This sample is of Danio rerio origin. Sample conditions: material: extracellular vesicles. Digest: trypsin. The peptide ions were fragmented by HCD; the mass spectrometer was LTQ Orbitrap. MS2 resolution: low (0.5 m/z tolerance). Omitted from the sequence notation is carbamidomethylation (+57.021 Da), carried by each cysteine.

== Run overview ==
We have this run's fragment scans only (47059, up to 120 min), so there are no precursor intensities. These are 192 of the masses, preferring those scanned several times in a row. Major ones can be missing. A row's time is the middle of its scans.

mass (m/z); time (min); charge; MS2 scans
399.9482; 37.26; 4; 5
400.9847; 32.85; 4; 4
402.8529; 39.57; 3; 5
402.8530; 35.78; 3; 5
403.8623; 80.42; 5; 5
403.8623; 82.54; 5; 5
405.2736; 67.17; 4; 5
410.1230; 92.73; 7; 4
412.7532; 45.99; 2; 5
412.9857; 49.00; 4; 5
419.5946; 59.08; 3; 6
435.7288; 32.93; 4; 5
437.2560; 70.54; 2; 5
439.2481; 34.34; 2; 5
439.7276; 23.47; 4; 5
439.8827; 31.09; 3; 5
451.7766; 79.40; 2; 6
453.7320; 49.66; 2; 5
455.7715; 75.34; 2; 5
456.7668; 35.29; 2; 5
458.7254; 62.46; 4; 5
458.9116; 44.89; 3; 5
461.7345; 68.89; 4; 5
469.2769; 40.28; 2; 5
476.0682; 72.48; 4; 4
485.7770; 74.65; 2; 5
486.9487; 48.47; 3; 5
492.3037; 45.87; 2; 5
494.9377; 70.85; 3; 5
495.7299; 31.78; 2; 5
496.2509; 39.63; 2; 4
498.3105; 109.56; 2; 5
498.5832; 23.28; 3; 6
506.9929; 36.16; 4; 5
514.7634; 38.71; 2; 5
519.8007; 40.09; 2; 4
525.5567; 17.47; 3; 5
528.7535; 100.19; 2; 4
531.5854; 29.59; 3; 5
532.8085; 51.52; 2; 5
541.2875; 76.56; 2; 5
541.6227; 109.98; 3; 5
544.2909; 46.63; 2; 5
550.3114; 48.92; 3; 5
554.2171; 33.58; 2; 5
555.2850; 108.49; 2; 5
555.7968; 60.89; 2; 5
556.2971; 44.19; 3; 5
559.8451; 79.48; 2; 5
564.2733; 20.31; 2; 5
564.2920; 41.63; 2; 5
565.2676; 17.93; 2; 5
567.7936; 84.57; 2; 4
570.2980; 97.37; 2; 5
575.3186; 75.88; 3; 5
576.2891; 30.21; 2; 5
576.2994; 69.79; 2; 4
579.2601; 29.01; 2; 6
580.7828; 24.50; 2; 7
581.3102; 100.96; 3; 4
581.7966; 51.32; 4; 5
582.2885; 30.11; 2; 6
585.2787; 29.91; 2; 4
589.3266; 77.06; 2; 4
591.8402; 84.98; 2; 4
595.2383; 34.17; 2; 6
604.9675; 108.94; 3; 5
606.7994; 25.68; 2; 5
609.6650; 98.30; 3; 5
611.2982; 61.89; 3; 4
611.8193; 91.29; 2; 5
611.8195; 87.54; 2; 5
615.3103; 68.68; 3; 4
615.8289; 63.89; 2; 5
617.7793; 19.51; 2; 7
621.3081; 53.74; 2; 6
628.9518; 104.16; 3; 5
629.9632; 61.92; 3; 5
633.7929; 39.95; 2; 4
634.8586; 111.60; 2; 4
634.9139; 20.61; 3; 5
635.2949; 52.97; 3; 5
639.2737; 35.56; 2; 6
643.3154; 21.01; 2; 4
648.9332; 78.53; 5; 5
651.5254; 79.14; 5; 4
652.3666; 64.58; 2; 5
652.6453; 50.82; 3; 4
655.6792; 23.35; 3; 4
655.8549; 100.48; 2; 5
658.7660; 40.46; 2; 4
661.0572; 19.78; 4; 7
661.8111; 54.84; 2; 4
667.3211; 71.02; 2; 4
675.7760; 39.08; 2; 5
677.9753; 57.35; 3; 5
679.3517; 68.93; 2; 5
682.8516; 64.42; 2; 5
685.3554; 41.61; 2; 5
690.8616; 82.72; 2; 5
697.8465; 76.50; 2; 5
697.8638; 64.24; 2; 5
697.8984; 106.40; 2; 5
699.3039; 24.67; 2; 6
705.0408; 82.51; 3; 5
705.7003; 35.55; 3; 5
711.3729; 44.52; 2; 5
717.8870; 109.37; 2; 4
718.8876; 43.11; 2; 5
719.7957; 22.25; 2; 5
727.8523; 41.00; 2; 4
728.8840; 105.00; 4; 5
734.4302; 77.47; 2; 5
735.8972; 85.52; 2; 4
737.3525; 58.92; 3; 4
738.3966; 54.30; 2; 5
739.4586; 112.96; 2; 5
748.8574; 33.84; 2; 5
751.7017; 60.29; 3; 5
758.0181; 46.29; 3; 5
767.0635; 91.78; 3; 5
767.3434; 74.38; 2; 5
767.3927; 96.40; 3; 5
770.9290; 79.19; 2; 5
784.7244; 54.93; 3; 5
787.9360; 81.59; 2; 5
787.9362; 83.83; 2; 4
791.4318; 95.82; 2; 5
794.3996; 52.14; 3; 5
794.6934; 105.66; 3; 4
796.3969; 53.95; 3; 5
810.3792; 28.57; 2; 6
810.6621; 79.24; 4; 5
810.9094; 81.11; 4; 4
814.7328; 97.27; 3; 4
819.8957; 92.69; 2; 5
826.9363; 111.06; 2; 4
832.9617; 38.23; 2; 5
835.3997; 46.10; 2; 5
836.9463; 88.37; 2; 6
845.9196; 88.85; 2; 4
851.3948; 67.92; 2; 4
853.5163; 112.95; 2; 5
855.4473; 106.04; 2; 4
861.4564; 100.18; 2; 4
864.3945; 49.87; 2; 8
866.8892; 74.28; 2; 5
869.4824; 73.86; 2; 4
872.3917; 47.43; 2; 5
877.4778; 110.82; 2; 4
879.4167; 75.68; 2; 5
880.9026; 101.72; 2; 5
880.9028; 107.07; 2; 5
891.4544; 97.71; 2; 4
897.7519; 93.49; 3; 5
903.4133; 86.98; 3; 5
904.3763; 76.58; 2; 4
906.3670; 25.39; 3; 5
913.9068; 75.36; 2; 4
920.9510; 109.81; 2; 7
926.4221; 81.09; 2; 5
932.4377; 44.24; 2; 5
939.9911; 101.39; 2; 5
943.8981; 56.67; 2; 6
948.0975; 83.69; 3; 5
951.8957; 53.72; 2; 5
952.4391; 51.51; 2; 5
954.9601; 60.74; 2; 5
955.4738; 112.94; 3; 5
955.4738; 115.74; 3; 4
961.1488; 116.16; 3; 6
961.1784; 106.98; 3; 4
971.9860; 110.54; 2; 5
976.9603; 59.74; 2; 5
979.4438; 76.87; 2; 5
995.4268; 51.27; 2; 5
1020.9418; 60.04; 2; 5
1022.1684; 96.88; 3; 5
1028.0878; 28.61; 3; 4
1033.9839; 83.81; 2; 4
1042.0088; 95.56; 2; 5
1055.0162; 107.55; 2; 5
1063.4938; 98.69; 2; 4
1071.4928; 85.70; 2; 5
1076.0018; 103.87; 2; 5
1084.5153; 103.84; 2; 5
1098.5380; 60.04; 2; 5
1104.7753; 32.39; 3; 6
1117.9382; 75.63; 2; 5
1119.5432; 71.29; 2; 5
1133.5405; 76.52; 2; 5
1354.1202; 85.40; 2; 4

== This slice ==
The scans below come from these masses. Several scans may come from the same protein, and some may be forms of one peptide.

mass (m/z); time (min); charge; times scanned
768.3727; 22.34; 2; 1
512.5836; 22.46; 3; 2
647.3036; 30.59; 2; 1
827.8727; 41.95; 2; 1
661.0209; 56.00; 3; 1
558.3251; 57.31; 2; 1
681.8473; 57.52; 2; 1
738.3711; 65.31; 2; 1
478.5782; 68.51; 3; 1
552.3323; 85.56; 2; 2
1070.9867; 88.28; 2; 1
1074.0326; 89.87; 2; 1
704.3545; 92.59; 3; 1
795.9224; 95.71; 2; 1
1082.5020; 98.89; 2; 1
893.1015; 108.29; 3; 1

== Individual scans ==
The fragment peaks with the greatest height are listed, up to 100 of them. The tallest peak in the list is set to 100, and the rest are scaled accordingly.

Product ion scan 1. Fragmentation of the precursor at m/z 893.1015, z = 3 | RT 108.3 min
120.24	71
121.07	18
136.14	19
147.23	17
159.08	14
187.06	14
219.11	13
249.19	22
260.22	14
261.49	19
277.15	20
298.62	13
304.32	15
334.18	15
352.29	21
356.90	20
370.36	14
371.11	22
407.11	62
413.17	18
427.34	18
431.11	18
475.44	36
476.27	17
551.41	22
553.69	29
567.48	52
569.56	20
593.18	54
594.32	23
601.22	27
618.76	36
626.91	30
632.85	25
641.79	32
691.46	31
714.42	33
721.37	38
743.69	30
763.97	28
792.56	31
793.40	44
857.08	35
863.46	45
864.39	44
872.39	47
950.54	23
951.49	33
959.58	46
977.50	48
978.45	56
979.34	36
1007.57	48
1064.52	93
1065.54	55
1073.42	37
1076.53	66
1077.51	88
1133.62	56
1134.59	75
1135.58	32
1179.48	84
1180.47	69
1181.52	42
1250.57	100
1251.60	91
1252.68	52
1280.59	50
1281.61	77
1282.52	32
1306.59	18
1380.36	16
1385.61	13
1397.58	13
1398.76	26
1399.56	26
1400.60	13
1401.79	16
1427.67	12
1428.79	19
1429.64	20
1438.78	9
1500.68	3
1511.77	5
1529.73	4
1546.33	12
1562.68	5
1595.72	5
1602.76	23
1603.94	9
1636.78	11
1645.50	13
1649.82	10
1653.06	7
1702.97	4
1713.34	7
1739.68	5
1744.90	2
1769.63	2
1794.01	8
Proposed peptide: YIGDRDASVVGFFADGGSAAQGEFLK (99%)
Fragment matches: imm. F (120.24), imm. Y (136.14), y1 (147.23), a2 (249.19), y2 (260.22), b2 (277.15), b3 (334.18), y3 (407.11), b11²⁺ (567.48), y5 (593.18), y5 iso1 (594.32), b13²⁺ (714.42), y6 (721.37), y22³⁺ (743.69), y15-H2O²⁺ (763.97), y7 or y16-H2O²⁺ (792.56), y8 (863.46), y9 (950.54), b9 (977.50), y10 (1007.57), y11 (1064.52), y11 iso1 (1065.54), b10 (1076.53), b11 (1133.62), y12 (1179.48), y12 iso1 (1180.47), y13 (1250.57), y13 iso1 (1251.60), b12 (1280.59), y14 (1397.58), b13 (1427.67), b15-H2O (1595.72)

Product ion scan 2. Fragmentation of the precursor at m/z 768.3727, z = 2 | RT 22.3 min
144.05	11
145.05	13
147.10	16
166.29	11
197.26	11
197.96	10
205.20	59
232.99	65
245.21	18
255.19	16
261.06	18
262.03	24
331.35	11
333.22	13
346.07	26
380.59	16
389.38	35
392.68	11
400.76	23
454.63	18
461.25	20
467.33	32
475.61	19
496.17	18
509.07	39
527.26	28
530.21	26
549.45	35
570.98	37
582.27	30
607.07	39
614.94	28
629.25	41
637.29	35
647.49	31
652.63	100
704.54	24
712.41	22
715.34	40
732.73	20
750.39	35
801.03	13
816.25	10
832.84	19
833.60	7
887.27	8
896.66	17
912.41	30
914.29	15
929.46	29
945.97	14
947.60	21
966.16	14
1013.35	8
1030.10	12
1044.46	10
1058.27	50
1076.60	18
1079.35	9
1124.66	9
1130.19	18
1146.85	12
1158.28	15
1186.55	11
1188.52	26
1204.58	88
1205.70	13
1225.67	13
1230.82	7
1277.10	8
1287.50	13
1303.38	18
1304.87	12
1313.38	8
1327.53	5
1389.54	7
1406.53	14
Proposed peptide: TMVEQNSDELKNK (99%)
Fragment matches: y1 (147.10), a2 (205.20), b2 (232.99), y2 (261.06), y3 (389.38), b4 (461.25), y11²⁺ (652.63), b8-H2O (887.27), y8-H2O (929.46), y8 (947.60), y10-H2O (1186.55), y10 (1204.58), y10 iso1 (1205.70), b12 (1389.54)

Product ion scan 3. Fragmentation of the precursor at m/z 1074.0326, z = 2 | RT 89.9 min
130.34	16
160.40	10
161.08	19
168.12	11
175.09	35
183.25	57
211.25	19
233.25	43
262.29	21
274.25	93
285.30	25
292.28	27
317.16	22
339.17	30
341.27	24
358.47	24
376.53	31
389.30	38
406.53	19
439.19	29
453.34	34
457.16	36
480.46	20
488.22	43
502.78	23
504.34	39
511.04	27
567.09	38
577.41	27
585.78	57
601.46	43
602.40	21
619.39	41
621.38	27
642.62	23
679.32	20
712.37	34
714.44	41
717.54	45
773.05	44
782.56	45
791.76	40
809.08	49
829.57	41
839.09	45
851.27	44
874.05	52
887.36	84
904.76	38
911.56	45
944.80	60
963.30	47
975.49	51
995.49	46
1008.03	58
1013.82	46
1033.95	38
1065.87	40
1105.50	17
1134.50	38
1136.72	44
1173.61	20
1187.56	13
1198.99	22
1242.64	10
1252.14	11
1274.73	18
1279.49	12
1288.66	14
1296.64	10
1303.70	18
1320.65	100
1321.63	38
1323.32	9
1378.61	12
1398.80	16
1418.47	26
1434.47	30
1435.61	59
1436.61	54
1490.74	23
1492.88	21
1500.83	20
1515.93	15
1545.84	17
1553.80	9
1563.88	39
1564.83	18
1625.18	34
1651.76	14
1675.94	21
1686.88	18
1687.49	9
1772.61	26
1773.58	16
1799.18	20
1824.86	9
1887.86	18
Proposed peptide: FINPIQNGQCADSTLVDVR (99%)
Fragment matches: y1 (175.09), a2 (233.25), y2 (274.25), y3 (389.30), y4 (488.22), y5 (601.46), y5 iso1 (602.40), y8 (904.76), y9 (975.49), precursor-NH3²⁺ (1065.87), y12-NH3 (1303.70), y12 (1320.65), y12 iso1 (1321.63), y13 (1434.47), y15 (1675.94)

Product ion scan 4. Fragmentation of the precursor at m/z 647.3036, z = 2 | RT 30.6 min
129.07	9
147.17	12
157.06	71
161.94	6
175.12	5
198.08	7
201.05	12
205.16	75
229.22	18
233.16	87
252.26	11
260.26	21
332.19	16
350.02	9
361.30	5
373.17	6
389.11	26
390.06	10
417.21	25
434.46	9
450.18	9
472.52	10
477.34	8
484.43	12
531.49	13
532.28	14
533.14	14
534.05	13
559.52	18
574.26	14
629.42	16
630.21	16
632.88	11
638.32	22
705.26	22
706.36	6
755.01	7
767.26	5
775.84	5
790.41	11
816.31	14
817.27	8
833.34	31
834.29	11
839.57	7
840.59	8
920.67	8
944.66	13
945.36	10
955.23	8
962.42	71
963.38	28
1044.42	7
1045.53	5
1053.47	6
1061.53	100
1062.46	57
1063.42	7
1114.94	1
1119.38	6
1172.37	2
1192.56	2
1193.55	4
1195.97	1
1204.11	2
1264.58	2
Against scan 2, the neutral mass is about 242.14 Da lighter. Recurring here: scan 2's b2 and y1. Shifted by that mass, divided by the ion's charge: that scan's y8 to 705.26 (y6 here), y10 to 962.42 (y8 here), y11²⁺ to 531.49 (y9²⁺ here).
Proposed peptide: TMVEQNSDELK (99%)
Fragment matches: y1-H2O (129.07), y1 (147.17), a2 (205.16), b2 (233.16), y2 (260.26), b3 (332.19), y3 (389.11), y3 iso1 (390.06), y7²⁺ (417.21), y9²⁺ (531.49), y5-NH3 (574.26), precursor-H2O²⁺ (638.32), y6 (705.26), y6 iso1 (706.36), b7 (790.41), y7-NH3 (816.31), y7-NH3 iso1 (817.27), y7 (833.34), y7 iso1 (834.29), y8-NH3 (945.36), y8 (962.42), y8 iso1 (963.38), y9-NH3 (1044.42), y9-NH3 iso1 (1045.53), y9 (1061.53), y9 iso1 (1062.46), a10 (1119.38), y10 (1192.56)

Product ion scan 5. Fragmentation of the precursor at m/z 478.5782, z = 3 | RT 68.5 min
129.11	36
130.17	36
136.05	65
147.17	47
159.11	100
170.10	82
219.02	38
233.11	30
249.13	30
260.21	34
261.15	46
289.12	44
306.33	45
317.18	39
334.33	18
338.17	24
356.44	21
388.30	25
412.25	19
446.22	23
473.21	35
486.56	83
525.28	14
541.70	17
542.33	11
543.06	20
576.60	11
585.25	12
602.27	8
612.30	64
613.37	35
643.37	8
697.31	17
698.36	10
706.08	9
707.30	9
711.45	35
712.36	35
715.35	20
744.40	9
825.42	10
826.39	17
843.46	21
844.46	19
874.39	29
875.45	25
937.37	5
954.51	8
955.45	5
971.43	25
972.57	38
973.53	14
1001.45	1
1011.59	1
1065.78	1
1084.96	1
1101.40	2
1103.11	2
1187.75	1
Proposed peptide: WFEPYVSHIQK (99%)
Fragment matches: y1-H2O (129.11), imm. Y (136.05), y1 (147.17), imm. W (159.11), a2 or y5²⁺ (306.33), b2 (334.33), y6²⁺ (356.44), y3 (388.30), b7-H2O²⁺ or b3-NH3 (446.22), y8²⁺ (486.56), y4 (525.28), y5 (612.30), y6 (711.45), y7 (874.39), y8-NH3 (954.51), y8-NH3 iso1 (955.45), y8 (971.43)

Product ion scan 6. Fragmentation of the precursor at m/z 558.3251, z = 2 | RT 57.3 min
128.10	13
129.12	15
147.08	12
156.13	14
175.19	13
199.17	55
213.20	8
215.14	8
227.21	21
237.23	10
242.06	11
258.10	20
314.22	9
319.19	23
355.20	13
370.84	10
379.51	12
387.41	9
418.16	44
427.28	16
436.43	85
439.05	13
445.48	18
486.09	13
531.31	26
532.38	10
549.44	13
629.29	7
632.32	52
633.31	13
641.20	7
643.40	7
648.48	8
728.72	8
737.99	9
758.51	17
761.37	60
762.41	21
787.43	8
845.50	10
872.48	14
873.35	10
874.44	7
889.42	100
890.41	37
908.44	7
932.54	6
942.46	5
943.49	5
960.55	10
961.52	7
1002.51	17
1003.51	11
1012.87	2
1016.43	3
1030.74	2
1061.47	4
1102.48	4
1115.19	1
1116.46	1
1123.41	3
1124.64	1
Proposed peptide: LLQETLVSGR (99%)
Fragment matches: y1 (175.19), a2 (199.17), y2-NH3 (215.14), b2 (227.21), y3 (319.19), b3 (355.20), y4 (418.16), y8-H2O²⁺ (436.43), y8²⁺ (445.48), y5 (531.31), y5 iso1 (532.38), precursor-H2O²⁺ (549.44), y6 (632.32), y6 iso1 (633.31), y7 (761.37), y7 iso1 (762.41), y8-NH3 (872.48), y8-NH3 iso1 (873.35), y8 (889.42), y8 iso1 (890.41), y9 (1002.51), y9 iso1 (1003.51)

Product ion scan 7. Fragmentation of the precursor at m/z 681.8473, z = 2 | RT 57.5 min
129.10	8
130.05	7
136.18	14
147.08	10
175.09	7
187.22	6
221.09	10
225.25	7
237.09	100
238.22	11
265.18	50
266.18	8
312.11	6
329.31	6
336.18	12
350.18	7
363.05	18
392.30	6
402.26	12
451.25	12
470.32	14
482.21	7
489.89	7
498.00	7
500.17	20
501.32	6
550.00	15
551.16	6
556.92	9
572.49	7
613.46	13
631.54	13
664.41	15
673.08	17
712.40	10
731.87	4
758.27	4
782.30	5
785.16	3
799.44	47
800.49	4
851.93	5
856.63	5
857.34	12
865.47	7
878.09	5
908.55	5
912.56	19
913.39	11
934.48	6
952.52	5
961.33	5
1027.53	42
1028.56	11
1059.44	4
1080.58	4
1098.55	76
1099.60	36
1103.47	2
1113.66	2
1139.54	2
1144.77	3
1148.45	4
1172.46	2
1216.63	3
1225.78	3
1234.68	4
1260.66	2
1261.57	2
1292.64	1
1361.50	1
Proposed peptide: TYADLSVLHSEK (99%)
Fragment matches: y1-H2O (129.10), imm. Y (136.18), y1 (147.08), a2 (237.09), b2 (265.18), b3 (336.18), y3 (363.05), b4 (451.25), y4-H2O (482.21), y4 (500.17), y4 iso1 (501.32), y10²⁺ (550.00), y5 (613.46), y11²⁺ (631.54), precursor-H2O²⁺ (673.08), y6 (712.40), y7 (799.44), y7 iso1 (800.49), y8 (912.56), y8 iso1 (913.39), y9 (1027.53), y9 iso1 (1028.56), y10-H2O (1080.58), y10 (1098.55), y10 iso1 (1099.60), b11 (1216.63), y11 (1261.57)

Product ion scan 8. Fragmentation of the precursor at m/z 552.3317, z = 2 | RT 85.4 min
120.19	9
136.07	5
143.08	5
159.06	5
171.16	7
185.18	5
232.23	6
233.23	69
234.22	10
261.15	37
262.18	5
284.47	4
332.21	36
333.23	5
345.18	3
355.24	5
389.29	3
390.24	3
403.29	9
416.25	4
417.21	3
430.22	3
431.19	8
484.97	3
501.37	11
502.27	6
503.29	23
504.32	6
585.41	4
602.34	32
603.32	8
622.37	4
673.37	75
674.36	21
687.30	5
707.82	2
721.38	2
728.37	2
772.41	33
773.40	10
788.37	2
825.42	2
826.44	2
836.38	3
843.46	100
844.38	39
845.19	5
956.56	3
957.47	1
Proposed peptide: FIAVAVSALGR (99%)
Fragment matches: y2 (232.23), a2 (233.23), b2 (261.15), b3 (332.21), y3 (345.18), a4 (403.29), y4 (416.25), b4 (431.19), b5 (502.27), y5 (503.29), y5 iso1 (504.32), y6-NH3 (585.41), y6 (602.34), y6 iso1 (603.32), y7 (673.37), y7 iso1 (674.36), y8 (772.41), y8 iso1 (773.40), y9-H2O (825.42), y9-NH3 (826.44), y9 (843.46), y9 iso1 (844.38), y10 (956.56), y10 iso1 (957.47)

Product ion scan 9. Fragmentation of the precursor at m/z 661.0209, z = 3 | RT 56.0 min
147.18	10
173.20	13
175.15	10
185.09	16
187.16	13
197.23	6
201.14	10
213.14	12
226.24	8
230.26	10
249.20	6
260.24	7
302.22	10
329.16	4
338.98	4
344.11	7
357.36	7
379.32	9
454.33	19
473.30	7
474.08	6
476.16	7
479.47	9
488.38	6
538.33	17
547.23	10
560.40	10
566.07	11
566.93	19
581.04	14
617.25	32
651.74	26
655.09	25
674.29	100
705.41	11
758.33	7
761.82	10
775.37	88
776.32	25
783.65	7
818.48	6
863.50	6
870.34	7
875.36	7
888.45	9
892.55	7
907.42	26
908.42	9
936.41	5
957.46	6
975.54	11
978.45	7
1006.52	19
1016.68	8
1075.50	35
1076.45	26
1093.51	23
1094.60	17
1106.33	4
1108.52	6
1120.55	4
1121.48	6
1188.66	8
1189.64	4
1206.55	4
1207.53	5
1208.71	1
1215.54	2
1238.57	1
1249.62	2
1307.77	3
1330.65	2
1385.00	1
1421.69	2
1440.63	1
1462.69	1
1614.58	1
Proposed peptide: LVANHVASDVSLTGGSAVQR (99%)
Fragment matches: y1 (175.15), a2 (185.09), b2 (213.14), b9²⁺ (454.33), y4 (473.30), y10-H2O²⁺ (479.47), y10²⁺ (488.38), b11²⁺ (547.23), y5 (560.40), y17³⁺ (566.93), y6 (617.25), precursor-H2O³⁺ (655.09), y7 (674.29), b7 (705.41), y8-NH3 (758.33), y8 (775.37), y8 iso1 (776.32), y9 (888.45), b9 (907.42), b9 iso1 (908.42), y10-H2O (957.46), y10 (975.54), b10 (1006.52), b11-H2O (1075.50), b11-H2O iso1 (1076.45), b11 (1093.51), b11 iso1 (1094.60), b12-H2O (1188.66), b12 (1206.55), b13 (1307.77), b15 (1421.69)

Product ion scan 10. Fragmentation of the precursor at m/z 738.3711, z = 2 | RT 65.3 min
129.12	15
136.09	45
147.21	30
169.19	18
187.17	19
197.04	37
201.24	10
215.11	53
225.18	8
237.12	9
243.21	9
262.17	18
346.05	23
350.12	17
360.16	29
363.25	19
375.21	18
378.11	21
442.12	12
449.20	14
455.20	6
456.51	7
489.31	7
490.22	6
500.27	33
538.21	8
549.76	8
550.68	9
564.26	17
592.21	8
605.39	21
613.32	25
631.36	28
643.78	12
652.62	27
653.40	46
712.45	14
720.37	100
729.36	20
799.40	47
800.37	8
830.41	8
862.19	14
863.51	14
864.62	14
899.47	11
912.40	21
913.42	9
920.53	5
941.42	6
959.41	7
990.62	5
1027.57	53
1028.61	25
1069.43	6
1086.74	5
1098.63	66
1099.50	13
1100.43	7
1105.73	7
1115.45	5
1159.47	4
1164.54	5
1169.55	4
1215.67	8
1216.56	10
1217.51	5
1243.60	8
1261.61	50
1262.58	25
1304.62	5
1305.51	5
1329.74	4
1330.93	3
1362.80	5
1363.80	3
Compared with scan 7, this peptide measures about 113.05 Da heavier. Shared peaks include scan 7's y6, y7, y8, y9, y10, y10²⁺, y11 and y11²⁺. Shifted by that mass: that scan's b2 to 378.11 (b3 here), b3 to 449.20 (b4 here), b4 to 564.26 (b5 here), b11 to 1329.74 (b12 here).
Proposed peptide: (+42.01)-ATYADLSVLHSEK (85%)
Fragment matches: y1-H2O (129.12), imm. Y (136.09), y1 (147.21), a2 (187.17), b2-H2O (197.04), b2 (215.11), a3 (350.12), b3-H2O (360.16), y3 (363.25), b3 (378.11), b4 (449.20), y4 (500.27), y10²⁺ (549.76), b5 (564.26), y5 (613.32), y11²⁺ (631.36), y6 (712.45), precursor-H2O²⁺ (729.36), y7 (799.40), y7 iso1 (800.37), b8 (863.51), y8 (912.40), y8 iso1 (913.42), y9 (1027.57), y9 iso1 (1028.61), y10 (1098.63), y10 iso1 (1099.50), y11-H2O (1243.60), y11 (1261.61), y11 iso1 (1262.58), b12 (1329.74), b12 iso1 (1330.93), y12 (1362.80), y12 iso1 (1363.80)

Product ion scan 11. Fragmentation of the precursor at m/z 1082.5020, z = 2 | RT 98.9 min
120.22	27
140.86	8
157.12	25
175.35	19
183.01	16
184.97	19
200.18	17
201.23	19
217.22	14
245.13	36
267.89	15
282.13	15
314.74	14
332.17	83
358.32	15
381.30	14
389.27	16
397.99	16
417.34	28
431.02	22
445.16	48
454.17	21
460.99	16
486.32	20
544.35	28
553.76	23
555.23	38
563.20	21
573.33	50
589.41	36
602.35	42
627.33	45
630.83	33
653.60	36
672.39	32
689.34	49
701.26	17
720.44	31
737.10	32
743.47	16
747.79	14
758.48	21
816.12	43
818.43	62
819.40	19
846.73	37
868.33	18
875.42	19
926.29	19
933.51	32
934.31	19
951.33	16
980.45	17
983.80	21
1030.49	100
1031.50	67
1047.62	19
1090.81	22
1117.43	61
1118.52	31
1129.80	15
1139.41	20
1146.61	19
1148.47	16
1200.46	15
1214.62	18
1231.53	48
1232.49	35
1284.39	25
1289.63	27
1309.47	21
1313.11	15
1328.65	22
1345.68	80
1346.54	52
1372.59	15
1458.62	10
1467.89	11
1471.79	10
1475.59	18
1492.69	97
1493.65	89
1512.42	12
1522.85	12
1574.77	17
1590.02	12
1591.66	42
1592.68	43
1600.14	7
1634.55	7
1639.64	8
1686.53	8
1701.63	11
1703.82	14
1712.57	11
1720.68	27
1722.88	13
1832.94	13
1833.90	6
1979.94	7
Proposed peptide: SPFLQVFNNSPDESTYYR (99%)
Fragment matches: imm. F (120.22), a2 or y1-H2O (157.12), b2 (184.97), b3 (332.17), a4 (417.34), b4 (445.16), b5-H2O (555.23), b5 (573.33), y4 (602.35), b6 (672.39), y5 (689.34), y6 (818.43), b8 (933.51), b8 iso1 (934.31), y8 (1030.49), y8 iso1 (1031.50), b9 (1047.62), y9 (1117.43), y9 iso1 (1118.52), b11-NH3 (1214.62), y10 (1231.53), y10 iso1 (1232.49), b12-H2O (1328.65), y11 (1345.68), y11 iso1 (1346.54), b13-NH3 (1458.62), y12-NH3 or b13 (1475.59), y12 (1492.69), y12 iso1 (1493.65), y13-NH3 (1574.77), y13 (1591.66), y13 iso1 (1592.68), y15 (1832.94), y15 iso1 (1833.90), y16 (1979.94)

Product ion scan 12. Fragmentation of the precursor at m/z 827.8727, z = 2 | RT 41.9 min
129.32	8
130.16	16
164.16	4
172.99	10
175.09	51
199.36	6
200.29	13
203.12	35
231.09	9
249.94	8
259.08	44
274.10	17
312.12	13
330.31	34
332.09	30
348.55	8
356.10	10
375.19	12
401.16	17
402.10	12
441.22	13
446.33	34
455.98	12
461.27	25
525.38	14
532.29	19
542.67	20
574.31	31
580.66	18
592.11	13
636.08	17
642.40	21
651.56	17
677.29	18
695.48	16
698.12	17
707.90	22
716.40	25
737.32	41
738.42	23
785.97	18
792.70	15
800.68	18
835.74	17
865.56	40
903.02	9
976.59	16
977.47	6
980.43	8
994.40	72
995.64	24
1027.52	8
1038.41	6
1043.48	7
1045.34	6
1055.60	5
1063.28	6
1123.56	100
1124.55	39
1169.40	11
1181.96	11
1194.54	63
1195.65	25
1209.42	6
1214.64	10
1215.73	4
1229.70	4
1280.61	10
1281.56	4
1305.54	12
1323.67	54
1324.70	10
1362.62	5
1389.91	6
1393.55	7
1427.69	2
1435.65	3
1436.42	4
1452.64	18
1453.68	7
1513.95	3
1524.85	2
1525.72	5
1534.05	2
Proposed peptide: MAEEAEEQYQATVR (99%)
Fragment matches: y1 or a2 (175.09), b2 (203.12), y2 (274.10), b3 (332.09), y3 (375.19), y4 (446.33), b4 (461.27), b5 (532.29), y5 (574.31), y6 (737.32), y6 iso1 (738.42), y7 (865.56), y8-H2O (976.59), y8 (994.40), b9-H2O (1063.28), y9 (1123.56), y9 iso1 (1124.55), y10 (1194.54), y10 iso1 (1195.65), b10 (1209.42), b11 (1280.61), b11 iso1 (1281.56), y11-H2O (1305.54), y11 (1323.67), y11 iso1 (1324.70), y12-NH3 (1435.65), y12 (1452.64), y12 iso1 (1453.68)

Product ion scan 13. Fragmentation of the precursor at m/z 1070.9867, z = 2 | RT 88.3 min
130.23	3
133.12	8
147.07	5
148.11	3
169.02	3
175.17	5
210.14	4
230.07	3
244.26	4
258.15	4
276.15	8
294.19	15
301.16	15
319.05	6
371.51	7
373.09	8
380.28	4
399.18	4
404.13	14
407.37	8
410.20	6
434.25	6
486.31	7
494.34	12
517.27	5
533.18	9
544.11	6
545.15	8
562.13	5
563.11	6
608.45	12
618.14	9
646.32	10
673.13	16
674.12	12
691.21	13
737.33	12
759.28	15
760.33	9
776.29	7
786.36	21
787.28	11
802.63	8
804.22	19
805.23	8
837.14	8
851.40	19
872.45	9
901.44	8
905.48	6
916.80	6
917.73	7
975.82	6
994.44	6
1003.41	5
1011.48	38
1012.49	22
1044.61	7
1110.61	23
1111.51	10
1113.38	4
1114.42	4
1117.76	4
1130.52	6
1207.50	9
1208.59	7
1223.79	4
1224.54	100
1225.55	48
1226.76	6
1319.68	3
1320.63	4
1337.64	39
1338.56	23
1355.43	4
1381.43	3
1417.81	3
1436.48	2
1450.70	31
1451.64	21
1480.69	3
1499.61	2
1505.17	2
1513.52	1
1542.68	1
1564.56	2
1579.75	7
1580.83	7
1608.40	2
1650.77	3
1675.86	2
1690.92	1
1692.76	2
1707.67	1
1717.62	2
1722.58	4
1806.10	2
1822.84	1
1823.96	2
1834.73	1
Proposed peptide: GTCDQELINVCNENSLFK (99%)
Fragment matches: y1 (147.07), y2-H2O (276.15), y2 (294.19), b3-H2O (301.16), b3 (319.05), y3 (407.37), b4 (434.25), y4 (494.34), b5-H2O (544.11), b5-NH3 (545.15), b5 (562.13), y5 (608.45), b6-H2O (673.13), b6 (691.21), y6 (737.33), a7 (776.29), b7-H2O (786.36), b7 (804.22), b7 iso1 (805.23), y7 (851.40), y8-NH3 (994.44), a9 (1003.41), y8 (1011.48), y8 iso1 (1012.49), y9 (1110.61), y9 iso1 (1111.51), b10-NH3 (1113.38), b10-NH3 iso1 (1114.42), b10 (1130.52), y10-NH3 (1207.50), y10-NH3 iso1 (1208.59), y10 (1224.54), y10 iso1 (1225.55), y11-H2O (1319.68), y11-NH3 (1320.63), y11 (1337.64), y11 iso1 (1338.56), y12 (1450.70), y12 iso1 (1451.64), y13 (1579.75), y13 iso1 (1580.83), b15-NH3 (1717.62), y15 (1822.84)

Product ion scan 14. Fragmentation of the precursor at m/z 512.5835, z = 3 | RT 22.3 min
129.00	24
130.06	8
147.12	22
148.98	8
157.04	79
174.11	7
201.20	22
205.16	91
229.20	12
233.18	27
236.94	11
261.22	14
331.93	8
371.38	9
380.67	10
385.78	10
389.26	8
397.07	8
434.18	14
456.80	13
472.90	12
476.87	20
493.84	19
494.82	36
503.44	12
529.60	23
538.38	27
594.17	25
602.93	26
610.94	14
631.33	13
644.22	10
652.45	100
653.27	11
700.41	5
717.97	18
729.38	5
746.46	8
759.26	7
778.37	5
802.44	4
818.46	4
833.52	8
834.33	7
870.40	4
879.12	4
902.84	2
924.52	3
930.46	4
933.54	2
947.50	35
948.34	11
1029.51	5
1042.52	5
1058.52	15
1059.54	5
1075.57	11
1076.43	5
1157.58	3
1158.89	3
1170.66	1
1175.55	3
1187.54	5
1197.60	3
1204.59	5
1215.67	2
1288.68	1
The same neutral mass as scan 2, in a different charge state and at about the same time. The peaks in common include that scan's b2, y1, y2, y3, y8, y10 and y11²⁺.
Proposed peptide: TMVEQNSDELKNK (99%)
Fragment matches: y1 (147.12), a2 (205.16), b2 (233.18), y2 (261.22), y3 (389.26), y9²⁺ (538.38), y10²⁺ (602.93), y5 (631.33), y11²⁺ (652.45), y12²⁺ (717.97), y6-NH3 (729.38), y6 (746.46), y7 (833.52), y8-NH3 (930.46), y8 (947.50), y8 iso1 (948.34), y9-NH3 (1058.52), y9-NH3 iso1 (1059.54), y9 (1075.57), y9 iso1 (1076.43), y10-NH3 (1187.54), y10 (1204.59)

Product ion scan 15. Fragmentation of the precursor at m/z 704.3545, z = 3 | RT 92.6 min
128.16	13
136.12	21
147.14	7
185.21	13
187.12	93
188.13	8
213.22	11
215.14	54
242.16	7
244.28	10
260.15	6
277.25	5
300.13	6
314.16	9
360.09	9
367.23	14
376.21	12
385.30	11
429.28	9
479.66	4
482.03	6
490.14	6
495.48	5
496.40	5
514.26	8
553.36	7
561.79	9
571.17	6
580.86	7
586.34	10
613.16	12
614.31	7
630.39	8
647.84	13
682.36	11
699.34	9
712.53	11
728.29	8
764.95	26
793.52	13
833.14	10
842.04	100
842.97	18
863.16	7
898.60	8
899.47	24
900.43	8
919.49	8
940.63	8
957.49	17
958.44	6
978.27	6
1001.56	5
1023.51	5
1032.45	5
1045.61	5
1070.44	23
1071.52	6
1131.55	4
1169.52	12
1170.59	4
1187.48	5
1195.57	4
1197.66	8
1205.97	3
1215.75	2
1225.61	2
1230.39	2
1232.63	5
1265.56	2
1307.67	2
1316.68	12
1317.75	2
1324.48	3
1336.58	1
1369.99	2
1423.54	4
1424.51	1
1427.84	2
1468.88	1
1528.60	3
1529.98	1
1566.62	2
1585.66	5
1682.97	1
Proposed peptide: TLVDPGPDFVICDEGHVLK (99%)
Fragment matches: y1 (147.14), a2 (187.12), b2 (215.14), y2-H2O (242.16), y2 (260.15), y5²⁺ (277.25), b3 (314.16), b4 (429.28), y4 (496.40), y5 (553.36), y15³⁺ (561.79), y6 (682.36), y13²⁺ (764.95), y14²⁺ (793.52), y15-H2O²⁺ (833.14), y15²⁺ (842.04), y16²⁺ (899.47), y8 (957.49), y8 iso1 (958.44), b10-H2O (1023.51), y9 (1070.44), y9 iso1 (1071.52), y10 (1169.52), y10 iso1 (1170.59), y11 (1316.68), y11 iso1 (1317.75), y13 (1528.60), y14 (1585.66)

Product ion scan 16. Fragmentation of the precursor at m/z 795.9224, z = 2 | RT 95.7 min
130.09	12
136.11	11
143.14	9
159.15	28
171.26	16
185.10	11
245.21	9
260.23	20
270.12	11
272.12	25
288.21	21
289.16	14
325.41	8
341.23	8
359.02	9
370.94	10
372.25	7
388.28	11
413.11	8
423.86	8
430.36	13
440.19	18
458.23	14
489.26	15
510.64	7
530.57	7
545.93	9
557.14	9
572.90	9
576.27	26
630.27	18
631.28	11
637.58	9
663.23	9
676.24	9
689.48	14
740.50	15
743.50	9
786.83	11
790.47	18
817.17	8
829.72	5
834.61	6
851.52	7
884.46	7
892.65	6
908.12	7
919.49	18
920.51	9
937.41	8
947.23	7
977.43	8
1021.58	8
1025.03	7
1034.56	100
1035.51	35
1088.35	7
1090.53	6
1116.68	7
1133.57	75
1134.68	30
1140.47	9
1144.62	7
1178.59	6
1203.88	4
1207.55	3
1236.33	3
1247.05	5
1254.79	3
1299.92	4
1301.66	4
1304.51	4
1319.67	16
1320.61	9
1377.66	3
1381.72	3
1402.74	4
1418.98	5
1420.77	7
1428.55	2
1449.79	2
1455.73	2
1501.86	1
Proposed peptide: VATWVDETLSTVAAK (99%)
Fragment matches: y1-NH3 (130.09), a2 (143.14), imm. W (159.15), b3 (272.12), y3 (289.16), y4 (388.28), b4-H2O (440.19), b4 (458.23), y5 (489.26), y6 (576.27), y7 (689.48), precursor-H2O²⁺ (786.83), y8 (790.47), b8-H2O (884.46), y9 (919.49), y9 iso1 (920.51), y10 (1034.56), y10 iso1 (1035.51), y11-NH3 (1116.68), y11 (1133.57), y11 iso1 (1134.68), y12-H2O (1301.66), y12 (1319.67), y12 iso1 (1320.61), y13-H2O (1402.74), y13 (1420.77)

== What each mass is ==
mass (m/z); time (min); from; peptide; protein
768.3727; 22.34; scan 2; TMVEQNSDELKNK; apoea
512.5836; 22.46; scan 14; TMVEQNSDELKNK; apoea
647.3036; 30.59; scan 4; TMVEQNSDELK; apoea
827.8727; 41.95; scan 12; MAEEAEEQYQATVR; sel1l
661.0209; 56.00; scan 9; LVANHVASDVSLTGGSAVQR; sel1l
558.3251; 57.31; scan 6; LLQETLVSGR; ago1
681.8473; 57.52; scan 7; TYADLSVLHSEK; hbbe1.3
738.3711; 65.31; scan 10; (+42.01)-ATYADLSVLHSEK; hbbe1.3
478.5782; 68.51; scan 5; WFEPYVSHIQK; apoea
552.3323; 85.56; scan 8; FIAVAVSALGR; hbbe1.3
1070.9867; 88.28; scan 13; GTCDQELINVCNENSLFK; cltca
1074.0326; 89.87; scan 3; FINPIQNGQCADSTLVDVR; atrx
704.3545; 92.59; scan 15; TLVDPGPDFVICDEGHVLK; atrx
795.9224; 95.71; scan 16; VATWVDETLSTVAAK; ubr5
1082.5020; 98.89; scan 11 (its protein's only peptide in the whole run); SPFLQVFNNSPDESTYYR; sec23a (rests on one peptide)
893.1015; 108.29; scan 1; YIGDRDASVVGFFADGGSAAQGEFLK; pdia3

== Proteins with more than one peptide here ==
- Scans 2, 4, 5 and 14: 3 peptides of Apolipoprotein Ea (apoea, Q503V2). These scans cover residues 128-140 and 250-260 of its 269 residues.
- Scans 3 and 15: 2 peptides of DNA helicase (atrx, A0A8M9QKH6). These scans cover residues 1301-1319 and 1374-1392 of its 2053 residues.
- Scans 7, 8 and 10: 3 peptides of Embryonic 1 beta-globin (hbbe1.3, O93548). These scans cover residues 84-96 and 134-144 of its 147 residues.
- Scans 9 and 12: 2 peptides of Protein sel-1 homolog 1 (sel1l, Q5RIK6). These scans cover residues 162-175 and 303-322 of its 776 residues.